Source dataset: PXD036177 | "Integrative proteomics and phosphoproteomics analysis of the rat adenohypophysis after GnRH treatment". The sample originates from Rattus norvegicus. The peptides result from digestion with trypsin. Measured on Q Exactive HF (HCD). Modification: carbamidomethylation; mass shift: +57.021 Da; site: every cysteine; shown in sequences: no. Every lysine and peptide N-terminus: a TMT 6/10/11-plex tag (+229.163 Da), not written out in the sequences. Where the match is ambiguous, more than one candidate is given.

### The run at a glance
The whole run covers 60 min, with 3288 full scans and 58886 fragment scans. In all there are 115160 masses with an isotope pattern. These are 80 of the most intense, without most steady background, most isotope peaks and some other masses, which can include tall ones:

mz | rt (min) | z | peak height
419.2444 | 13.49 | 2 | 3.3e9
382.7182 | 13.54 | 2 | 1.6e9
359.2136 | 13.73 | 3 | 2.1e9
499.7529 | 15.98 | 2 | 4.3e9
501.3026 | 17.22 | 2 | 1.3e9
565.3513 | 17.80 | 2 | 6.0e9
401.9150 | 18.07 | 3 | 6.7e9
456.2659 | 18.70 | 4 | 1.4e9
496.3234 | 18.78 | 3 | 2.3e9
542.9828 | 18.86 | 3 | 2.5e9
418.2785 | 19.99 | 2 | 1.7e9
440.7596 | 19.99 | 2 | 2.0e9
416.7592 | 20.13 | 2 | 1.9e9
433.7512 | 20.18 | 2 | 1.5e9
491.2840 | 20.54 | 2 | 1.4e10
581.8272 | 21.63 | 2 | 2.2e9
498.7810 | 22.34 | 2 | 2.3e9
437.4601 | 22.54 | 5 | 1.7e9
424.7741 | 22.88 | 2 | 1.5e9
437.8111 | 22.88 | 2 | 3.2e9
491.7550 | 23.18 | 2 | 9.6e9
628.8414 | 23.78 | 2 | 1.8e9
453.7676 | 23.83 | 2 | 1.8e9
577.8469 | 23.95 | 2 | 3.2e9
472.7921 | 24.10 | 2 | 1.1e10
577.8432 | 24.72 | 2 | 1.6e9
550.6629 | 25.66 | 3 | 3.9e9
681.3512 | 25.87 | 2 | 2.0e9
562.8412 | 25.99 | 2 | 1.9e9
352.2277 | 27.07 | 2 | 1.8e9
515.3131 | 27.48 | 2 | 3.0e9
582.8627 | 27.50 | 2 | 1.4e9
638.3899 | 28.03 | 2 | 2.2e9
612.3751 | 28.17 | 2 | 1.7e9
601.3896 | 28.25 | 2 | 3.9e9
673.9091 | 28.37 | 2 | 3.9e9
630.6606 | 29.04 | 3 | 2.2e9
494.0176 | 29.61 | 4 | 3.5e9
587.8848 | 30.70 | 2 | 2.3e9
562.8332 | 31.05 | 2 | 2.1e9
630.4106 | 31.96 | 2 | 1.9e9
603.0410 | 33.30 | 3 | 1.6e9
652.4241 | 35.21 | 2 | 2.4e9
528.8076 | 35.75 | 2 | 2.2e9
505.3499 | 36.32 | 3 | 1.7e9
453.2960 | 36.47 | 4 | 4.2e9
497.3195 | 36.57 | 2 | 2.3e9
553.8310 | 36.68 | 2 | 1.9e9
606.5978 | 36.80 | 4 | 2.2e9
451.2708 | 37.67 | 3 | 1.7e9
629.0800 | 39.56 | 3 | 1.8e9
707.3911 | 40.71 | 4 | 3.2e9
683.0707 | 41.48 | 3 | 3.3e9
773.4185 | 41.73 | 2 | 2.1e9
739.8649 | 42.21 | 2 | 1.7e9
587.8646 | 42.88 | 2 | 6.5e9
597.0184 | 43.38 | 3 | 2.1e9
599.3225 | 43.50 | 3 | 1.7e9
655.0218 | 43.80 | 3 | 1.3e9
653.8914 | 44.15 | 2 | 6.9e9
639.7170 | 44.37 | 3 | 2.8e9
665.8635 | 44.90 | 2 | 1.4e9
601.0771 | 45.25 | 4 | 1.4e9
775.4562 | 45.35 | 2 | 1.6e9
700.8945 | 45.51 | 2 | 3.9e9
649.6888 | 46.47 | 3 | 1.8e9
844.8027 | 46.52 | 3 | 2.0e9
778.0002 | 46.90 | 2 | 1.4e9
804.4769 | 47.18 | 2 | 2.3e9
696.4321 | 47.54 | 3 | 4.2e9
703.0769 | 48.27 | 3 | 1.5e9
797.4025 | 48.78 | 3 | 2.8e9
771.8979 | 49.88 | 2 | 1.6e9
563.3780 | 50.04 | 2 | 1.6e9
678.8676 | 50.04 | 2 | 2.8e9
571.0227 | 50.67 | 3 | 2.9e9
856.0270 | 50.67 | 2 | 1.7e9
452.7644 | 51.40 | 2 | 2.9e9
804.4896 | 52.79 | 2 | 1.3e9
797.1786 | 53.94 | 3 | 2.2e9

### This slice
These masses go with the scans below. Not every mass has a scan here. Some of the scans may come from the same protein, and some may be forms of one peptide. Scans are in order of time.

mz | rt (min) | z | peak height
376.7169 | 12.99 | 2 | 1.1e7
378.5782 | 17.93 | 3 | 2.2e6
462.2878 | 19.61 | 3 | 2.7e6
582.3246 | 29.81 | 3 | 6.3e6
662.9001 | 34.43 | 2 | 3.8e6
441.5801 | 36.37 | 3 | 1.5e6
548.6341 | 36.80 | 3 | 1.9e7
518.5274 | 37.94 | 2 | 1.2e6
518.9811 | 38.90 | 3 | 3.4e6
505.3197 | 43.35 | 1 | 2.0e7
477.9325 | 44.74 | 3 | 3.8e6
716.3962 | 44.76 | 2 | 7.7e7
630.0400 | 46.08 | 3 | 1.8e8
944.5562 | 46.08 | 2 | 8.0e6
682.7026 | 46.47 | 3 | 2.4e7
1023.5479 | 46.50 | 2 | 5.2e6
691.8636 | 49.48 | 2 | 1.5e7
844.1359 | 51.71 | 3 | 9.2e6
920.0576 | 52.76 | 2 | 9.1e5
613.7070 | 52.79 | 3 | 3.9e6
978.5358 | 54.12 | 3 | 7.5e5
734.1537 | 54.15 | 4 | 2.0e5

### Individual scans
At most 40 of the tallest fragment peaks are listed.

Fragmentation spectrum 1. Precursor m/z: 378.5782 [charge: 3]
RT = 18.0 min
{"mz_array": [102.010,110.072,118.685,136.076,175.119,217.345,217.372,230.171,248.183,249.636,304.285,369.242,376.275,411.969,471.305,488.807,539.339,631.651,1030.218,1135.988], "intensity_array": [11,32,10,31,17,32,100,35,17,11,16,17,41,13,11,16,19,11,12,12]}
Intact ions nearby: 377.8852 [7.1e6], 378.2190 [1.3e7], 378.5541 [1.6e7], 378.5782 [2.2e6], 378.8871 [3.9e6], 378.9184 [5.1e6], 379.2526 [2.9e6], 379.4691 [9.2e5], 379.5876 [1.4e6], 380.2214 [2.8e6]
Explained peaks: nothing assigned
Best candidate: no reliable match

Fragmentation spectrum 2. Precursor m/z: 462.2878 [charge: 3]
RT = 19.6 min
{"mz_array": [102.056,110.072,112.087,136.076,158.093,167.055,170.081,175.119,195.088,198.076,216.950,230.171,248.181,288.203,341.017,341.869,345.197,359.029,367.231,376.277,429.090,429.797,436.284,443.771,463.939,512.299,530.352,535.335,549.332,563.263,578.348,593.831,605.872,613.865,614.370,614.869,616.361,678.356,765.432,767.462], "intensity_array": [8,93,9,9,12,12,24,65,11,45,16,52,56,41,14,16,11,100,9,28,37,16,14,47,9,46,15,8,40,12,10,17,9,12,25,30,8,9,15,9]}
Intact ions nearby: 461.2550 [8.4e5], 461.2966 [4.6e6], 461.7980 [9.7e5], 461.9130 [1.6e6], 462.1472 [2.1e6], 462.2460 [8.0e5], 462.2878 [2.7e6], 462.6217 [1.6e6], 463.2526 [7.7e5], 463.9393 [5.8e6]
Explained peaks: y(1) 175.119 | y(2) 288.203 | b(1) 367.231 | b(3)++ 436.284 | b(5)++ 549.332 | b(6)++ 605.872 | y(1)-NH3 158.093 | E immonium 102.056 | H immonium 110.072 | R-NH3 immonium 112.087 | intact tag 230.171
Best candidate: HFKPEIR
Conf.: fairly confident
Could also be: none found

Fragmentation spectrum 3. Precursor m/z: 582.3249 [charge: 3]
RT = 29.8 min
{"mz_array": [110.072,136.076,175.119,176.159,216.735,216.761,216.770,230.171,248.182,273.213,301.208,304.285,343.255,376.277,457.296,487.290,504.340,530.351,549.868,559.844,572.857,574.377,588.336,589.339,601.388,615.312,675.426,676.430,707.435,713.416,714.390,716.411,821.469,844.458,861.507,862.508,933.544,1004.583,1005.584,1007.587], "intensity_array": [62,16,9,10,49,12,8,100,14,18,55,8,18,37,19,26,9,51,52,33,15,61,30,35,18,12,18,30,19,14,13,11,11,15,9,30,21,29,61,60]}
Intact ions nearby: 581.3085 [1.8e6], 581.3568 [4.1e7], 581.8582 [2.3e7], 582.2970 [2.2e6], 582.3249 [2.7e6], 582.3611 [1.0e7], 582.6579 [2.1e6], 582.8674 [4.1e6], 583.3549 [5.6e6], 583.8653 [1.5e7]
Explained peaks: y(1) 376.277 | y(3) 530.351 | y(4) 601.388 | b(5) 713.416 | b(6) 844.458 | H immonium 110.072 | Y immonium 136.076 | intact tag 230.171
Best candidate: GNIAQMYHAPGK
Conf.: fairly confident
Could also be: none found

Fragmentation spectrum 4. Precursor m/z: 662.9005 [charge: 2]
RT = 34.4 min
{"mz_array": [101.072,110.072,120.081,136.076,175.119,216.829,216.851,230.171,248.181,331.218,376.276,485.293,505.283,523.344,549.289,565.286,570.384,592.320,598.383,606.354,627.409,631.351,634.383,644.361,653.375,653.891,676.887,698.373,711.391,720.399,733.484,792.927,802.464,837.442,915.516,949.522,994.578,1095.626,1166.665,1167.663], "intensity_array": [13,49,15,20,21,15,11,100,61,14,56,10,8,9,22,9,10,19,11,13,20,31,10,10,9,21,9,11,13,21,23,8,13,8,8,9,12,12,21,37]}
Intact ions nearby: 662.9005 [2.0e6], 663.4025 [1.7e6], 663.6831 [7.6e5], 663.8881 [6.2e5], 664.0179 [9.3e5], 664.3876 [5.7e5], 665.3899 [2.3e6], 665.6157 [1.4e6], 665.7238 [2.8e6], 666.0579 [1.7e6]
Explained peaks: y(1) 376.276 | y(2) 523.344 | y(4) 733.484 | y(7) 994.578 | b(1) 331.218 | b(3) 505.283 | b(4) 592.320 | b(6) 802.464 | b(7) 949.522 | precursor-H2O++ 653.891 | F immonium 120.081 | intact tag 230.171
Best candidate: TSSSPLFK
Conf.: confident
Could also be: none found

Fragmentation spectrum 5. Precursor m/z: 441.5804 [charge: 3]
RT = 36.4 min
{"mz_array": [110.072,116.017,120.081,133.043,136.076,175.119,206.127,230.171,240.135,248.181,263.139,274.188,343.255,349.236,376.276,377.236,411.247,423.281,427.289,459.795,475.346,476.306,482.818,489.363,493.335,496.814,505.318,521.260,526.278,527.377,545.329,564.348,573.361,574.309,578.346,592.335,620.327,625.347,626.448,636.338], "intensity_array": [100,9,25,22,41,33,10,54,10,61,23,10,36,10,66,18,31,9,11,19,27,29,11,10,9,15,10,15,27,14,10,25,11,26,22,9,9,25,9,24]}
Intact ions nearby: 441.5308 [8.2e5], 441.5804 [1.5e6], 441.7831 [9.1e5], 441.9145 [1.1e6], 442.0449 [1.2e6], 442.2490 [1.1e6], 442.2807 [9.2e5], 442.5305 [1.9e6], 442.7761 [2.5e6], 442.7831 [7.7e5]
Explained peaks: y(1) 175.119 | y(2) 274.188 | y(3) 411.247 | y(3)++ 206.127 | y(4) 574.309 | b(1) 377.236 | b(2) 476.306 | b(3) 636.338 | H immonium 110.072 | F immonium 120.081 | C(cam) immonium 133.043 | Y immonium 136.076 | intact tag 230.171
Best candidate: FVCLYHVR
Conf.: confident
Could also be: none found

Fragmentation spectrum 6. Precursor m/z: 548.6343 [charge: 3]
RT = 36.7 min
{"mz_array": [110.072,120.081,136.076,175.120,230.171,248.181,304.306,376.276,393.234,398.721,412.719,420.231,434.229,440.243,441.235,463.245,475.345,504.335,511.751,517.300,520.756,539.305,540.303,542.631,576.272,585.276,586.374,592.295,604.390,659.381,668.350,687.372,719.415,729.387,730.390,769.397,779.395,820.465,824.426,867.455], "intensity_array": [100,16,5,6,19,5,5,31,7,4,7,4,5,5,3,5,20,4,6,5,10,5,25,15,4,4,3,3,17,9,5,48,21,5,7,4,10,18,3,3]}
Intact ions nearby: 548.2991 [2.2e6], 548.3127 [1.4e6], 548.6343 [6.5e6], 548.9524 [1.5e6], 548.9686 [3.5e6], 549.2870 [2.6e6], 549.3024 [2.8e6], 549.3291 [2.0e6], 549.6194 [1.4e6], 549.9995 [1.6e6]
Explained peaks: y(1) 376.276 | y(2) 475.345 | y(3) 604.390 | y(4) 719.415 | y(5) 820.465 | b(1) 393.234 | b(2) 540.303 | b(3) 687.372 | b(4) 824.426 | b(4)++ 412.719 | b(5)++ 463.245 | b(6)++ 520.756 | b(7)++ 585.276 | y(3)-H2O 586.374 | b(6)-H2O++ 511.751 | b(7)-H2O++ 576.272 | a(3) 659.381 | precursor-H2O+++ 542.631 | H immonium 110.072 | F immonium 120.081 | Y immonium 136.076 | intact tag 230.171
Best candidate: YFFHTDEVK
Conf.: confident
Could also be: none found

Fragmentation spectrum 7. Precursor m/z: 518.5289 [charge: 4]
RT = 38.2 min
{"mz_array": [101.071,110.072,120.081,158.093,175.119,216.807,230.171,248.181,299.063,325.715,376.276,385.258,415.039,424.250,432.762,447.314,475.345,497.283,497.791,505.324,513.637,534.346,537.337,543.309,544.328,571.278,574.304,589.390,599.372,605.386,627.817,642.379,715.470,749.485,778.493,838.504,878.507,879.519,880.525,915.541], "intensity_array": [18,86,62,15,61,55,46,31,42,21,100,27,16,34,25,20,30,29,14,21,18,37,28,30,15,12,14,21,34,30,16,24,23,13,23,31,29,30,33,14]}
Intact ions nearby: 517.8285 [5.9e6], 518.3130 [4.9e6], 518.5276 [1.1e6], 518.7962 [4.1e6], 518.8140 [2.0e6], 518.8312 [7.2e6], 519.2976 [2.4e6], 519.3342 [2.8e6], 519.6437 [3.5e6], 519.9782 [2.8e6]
Explained peaks: nothing assigned
Best candidate: no peptide assigned

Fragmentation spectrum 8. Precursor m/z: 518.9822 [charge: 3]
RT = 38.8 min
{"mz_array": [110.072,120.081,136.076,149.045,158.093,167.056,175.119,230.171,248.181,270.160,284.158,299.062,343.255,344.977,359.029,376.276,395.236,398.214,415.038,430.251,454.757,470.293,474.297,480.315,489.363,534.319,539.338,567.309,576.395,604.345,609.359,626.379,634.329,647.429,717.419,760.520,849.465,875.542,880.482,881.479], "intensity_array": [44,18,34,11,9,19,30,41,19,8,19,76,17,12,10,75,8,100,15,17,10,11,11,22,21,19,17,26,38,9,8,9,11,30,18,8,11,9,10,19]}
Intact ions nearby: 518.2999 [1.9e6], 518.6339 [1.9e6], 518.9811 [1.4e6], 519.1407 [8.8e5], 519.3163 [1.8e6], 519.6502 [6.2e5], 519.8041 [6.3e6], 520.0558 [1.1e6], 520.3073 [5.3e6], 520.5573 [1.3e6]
Explained peaks: y(1) 376.276 | y(2) 489.363 | y(3) 576.395 | y(4) 647.429 | y(5) 760.520 | y(6) 875.542 | b(2) 430.251 | b(3) 567.309 | b(3)++ 284.158 | b(5)++ 398.214 | b(6)++ 454.757 | H immonium 110.072 | intact tag 230.171
Best candidate: AEHLDLASLK
Conf.: confident
Could also be: none found

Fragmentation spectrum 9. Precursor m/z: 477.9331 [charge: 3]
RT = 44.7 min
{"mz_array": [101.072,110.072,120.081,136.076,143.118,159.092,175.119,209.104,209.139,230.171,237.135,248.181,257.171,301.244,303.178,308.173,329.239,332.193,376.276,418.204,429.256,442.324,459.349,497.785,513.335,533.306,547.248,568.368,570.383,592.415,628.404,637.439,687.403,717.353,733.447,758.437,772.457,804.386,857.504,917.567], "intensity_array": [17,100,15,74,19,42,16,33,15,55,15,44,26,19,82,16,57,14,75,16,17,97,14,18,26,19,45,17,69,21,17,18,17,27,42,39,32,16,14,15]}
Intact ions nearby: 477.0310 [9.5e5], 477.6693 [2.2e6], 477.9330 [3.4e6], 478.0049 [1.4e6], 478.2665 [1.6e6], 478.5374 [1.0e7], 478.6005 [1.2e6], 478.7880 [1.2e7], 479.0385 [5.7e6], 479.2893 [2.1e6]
Explained peaks: y(1) 175.119 | y(2) 303.178 | y(3) 418.204 | y(4) 547.248 | y(6) 717.353 | y(7) 804.386 | b(1) 329.239 | b(2) 442.324 | b(3) 628.404 | b(5) 772.457 | a(1) 301.244 | Q immonium 101.072 | W immonium 159.092 | intact tag 230.171
Best candidate: VLWSGLEDQR
Conf.: confident
Could also be: none found

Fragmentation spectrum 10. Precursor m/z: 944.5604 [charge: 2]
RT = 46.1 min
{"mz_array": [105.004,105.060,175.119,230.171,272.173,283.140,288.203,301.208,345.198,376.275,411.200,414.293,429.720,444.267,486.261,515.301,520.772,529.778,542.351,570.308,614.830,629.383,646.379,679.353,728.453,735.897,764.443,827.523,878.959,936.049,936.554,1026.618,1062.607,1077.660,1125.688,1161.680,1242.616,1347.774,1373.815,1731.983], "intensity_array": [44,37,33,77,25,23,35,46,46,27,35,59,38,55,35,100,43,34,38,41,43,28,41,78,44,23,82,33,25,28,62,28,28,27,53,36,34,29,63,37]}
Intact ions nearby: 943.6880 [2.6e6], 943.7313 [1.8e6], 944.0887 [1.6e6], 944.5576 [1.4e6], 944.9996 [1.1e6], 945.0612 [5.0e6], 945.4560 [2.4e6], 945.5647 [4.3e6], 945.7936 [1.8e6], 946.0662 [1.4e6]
Explained peaks: y(1) 175.119 | y(2) 272.173 | y(9) 1077.660 | y(12) 1373.815 | b(1) 345.198 | b(2) 444.267 | b(3) 515.301 | precursor-NH3++ 936.049 | intact tag 230.171 | precursor-NH3++ M+1 936.554
Best candidate: DVAPQAPVHFLVIPR
Conf.: fairly confident
Could also be: none found

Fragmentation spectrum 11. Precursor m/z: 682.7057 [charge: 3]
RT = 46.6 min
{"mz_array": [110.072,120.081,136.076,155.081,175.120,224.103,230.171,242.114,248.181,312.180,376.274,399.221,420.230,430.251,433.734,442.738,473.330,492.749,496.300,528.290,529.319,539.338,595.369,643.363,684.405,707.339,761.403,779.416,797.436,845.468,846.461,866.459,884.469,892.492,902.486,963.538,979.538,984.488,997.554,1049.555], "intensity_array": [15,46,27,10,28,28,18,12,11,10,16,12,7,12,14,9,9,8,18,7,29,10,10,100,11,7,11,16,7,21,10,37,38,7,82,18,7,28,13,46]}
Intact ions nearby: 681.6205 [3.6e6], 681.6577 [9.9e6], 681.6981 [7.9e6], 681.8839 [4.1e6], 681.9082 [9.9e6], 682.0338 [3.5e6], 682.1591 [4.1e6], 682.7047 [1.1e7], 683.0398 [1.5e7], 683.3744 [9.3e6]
Explained peaks: y(1) 175.120 | y(2) 312.180 | y(4) 496.300 | y(5) 595.369 | y(7) 845.468 | y(8) 902.486 | y(9) 1049.555 | b(2) 430.251 | b(3) 529.319 | b(4) 643.363 | b(6) 797.436 | b(7) 884.469 | b(8) 997.554 | y(8)-H2O++ 442.738 | b(7)-H2O 866.459 | b(8)-H2O 979.538 | internal PG 155.081 | internal PGS-H2O 224.103 | internal PGS 242.114 | H immonium 110.072 | F immonium 120.081 | Y immonium 136.076 | intact tag 230.171
Best candidate: EAVNPGSLFGYSVALHR
Conf.: confident
Could also be: none found

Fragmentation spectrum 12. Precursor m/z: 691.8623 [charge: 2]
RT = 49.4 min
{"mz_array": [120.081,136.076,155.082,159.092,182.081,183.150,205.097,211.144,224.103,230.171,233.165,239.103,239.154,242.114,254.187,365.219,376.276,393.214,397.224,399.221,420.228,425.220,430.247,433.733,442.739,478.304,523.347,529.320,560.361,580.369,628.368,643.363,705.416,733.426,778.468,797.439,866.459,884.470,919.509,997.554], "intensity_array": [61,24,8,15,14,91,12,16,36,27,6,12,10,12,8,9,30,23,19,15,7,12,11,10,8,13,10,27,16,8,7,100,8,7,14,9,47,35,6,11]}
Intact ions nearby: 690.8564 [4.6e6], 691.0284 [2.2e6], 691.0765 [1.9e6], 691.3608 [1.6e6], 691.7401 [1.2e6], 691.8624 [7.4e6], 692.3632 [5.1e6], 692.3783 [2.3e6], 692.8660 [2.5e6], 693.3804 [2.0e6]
Against scan 11, this peptide measures about 663.39 Da lighter. The peaks in common include scan 11's b(2), b(3), b(4), b(6), b(7) and b(8). Shifted by that mass: scan 11's y(7) to 182.081 (y(1) here), y(8) to 239.103 (y(2) here).
Explained peaks: y(1) 182.081 | y(2) 239.103 | b(2) 430.247 | b(3) 529.320 | b(4) 643.363 | b(6) 797.439 | b(7) 884.470 | b(8) 997.554 | b(7)-H2O 866.459 | internal PG 155.082 | internal FG 205.097 | internal PGS-H2O 224.103 | internal PGS 242.114 | F immonium 120.081 | Y immonium 136.076 | intact tag 230.171
Best candidate: EAVNPGSLFGY
Conf.: confident
Could also be: none found

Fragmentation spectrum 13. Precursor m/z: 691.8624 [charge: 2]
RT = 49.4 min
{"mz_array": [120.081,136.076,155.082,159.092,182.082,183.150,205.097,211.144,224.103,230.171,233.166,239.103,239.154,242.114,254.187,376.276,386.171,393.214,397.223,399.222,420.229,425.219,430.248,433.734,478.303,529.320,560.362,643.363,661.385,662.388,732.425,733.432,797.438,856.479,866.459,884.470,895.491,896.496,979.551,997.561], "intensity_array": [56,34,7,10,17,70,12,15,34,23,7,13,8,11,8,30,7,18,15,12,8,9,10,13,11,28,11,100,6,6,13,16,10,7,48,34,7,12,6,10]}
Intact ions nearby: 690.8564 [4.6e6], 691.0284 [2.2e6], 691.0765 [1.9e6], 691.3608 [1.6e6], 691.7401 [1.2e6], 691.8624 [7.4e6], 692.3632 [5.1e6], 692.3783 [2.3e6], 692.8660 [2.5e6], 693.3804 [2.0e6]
The same precursor as scan 12 and at about the same time. The peaks in common include that scan's b(2), b(3), b(4), b(6), b(7), b(8), y(1) and y(2).
Explained peaks: y(1) 182.082 | y(2) 239.103 | y(3) 386.171 | b(2) 430.248 | b(3) 529.320 | b(4) 643.363 | b(6) 797.438 | b(7) 884.470 | b(8) 997.561 | b(7)-H2O 866.459 | b(8)-H2O 979.551 | a(7) 856.479 | internal PG 155.082 | internal FG 205.097 | internal PGS-H2O 224.103 | internal PGS 242.114 | F immonium 120.081 | Y immonium 136.076 | intact tag 230.171
Best candidate: EAVNPGSLFGY
Conf.: confident
Could also be: none found

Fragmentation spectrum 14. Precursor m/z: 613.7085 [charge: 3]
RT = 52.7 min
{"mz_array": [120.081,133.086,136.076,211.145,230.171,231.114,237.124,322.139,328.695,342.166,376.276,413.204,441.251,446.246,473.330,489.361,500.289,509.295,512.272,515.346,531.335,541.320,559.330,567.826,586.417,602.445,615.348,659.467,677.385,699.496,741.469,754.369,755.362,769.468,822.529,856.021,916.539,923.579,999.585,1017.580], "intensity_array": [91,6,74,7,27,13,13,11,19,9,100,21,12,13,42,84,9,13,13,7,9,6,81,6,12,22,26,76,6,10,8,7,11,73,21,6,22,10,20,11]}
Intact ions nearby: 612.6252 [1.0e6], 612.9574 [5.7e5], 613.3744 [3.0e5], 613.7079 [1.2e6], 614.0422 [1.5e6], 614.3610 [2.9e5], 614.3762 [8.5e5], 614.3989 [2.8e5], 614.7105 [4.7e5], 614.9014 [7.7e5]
Explained peaks: y(1) 376.276 | y(2) 489.361 | y(3) 602.445 | y(4) 659.467 | y(5) 822.529 | y(6) 923.579 | b(2) 446.246 | b(3) 559.330 | b(5) 769.468 | b(6) 916.539 | b(7) 1017.580 | b(3)-H2O 541.320 | a(3) 531.335 | a(5) 741.469 | internal IP 211.145 | internal TYG 322.139 | F immonium 120.081 | Y immonium 136.076 | intact tag 230.171
Best candidate: ESIPLFTYGLIK
Conf.: confident
Could also be: none found

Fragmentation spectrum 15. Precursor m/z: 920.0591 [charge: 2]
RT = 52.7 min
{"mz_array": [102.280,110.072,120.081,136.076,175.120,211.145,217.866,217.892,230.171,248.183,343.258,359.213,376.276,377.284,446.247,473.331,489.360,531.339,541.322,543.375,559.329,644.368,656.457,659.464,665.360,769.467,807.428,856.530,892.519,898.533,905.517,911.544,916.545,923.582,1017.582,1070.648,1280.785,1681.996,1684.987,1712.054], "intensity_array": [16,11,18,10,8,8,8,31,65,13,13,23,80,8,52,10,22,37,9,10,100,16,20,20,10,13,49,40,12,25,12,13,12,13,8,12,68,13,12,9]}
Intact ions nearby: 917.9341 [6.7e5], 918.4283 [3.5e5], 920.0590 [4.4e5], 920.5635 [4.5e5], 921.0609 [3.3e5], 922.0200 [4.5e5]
The same neutral mass as scan 14, in a different charge state and at about the same time. Recurring here: scan 14's b(2), b(3), b(5), b(7), y(1), y(2), y(4) and y(6).
Explained peaks: y(1) 376.276 | y(2) 489.360 | y(4) 659.464 | y(6) 923.582 | y(7) 1070.648 | y(9) 1280.785 | b(1) 359.213 | b(2) 446.247 | b(3) 559.329 | b(5) 769.467 | b(7) 1017.582 | b(3)-H2O 541.322 | b(6)-H2O 898.533 | a(3) 531.339 | precursor-NH3++ 911.544 | internal IP 211.145 | F immonium 120.081 | Y immonium 136.076 | intact tag 230.171
Best candidate: ESIPLFTYGLIK
Conf.: confident
Could also be: none found

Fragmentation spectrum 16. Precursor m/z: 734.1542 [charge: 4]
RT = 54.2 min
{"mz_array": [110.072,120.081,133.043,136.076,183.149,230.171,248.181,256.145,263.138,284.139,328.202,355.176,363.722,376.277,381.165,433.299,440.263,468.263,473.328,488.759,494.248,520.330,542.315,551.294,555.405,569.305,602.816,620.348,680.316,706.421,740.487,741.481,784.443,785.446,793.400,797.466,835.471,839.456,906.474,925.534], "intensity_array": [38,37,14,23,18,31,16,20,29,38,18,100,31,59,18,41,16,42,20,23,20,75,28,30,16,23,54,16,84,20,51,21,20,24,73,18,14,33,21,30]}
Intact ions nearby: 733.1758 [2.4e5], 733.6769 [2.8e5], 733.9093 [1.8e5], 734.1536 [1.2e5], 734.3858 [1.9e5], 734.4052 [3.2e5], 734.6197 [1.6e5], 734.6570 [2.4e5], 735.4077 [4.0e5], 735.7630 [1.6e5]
Explained peaks: y(1) 376.277 | y(2) 433.299 | y(3) 520.330 | y(5) 706.421 | y(6) 835.471 | b(3) 542.315 | b(6) 797.466 | b(7) 925.534 | Y immonium 136.076 | intact tag 230.171
Best candidate: SPQLAAQPSTYLAVAEELESVSGK
Conf.: fairly confident
Could also be: none found

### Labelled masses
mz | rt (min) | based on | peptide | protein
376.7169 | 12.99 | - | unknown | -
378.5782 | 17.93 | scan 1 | unknown | -
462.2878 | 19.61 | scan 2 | HFKPEIR | Pwp2
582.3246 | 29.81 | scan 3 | GNIAQMYHAPGK | Pwp2
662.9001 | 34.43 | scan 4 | TSSSPLFK | Phf3
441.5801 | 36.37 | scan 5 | FVCLYHVR | Pwp2
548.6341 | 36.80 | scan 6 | YFFHTDEVK | Ppm1l
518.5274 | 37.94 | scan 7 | unknown | -
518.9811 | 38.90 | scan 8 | AEHLDLASLK | Rdh13
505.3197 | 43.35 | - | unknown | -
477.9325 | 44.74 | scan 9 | VLWSGLEDQR | Itga3
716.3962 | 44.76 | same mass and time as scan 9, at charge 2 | VLWSGLEDQR | Itga3
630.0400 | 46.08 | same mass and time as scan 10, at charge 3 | DVAPQAPVHFLVIPR | Hint2
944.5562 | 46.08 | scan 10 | DVAPQAPVHFLVIPR | Hint2
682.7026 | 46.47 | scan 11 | EAVNPGSLFGYSVALHR | Itga3
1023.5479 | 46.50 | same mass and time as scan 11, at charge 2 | EAVNPGSLFGYSVALHR | Itga3
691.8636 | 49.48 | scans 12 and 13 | EAVNPGSLFGY | Itga3
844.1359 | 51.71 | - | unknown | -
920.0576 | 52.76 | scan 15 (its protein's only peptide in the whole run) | ESIPLFTYGLIK | Castor2 (rests on one peptide)
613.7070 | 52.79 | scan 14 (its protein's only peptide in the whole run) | ESIPLFTYGLIK | Castor2 (rests on one peptide)
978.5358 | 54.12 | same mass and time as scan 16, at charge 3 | SPQLAAQPSTYLAVAEELESVSGK | Rdh13
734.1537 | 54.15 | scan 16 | SPQLAAQPSTYLAVAEELESVSGK | Rdh13

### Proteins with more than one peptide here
- Scans 2, 3 and 5: 3 peptides of Periodic tryptophan protein 2 homolog (Pwp2, D3ZV54). These scans cover residues 116-127, 630-637 and 700-706 of its 920 residues.
- Scans 8 and 16: 2 peptides of Retinol dehydrogenase 13 (Rdh13, A0ABK0LU16). These scans cover residues 111-120 and 281-304 of its 352 residues.
- Scans 9, 11, 12 and 13: 3 peptides of Integrin alpha 3 variant B (Itga3, I4DUB5). These scans cover residues 44-60 and 147-156 of its 1067 residues.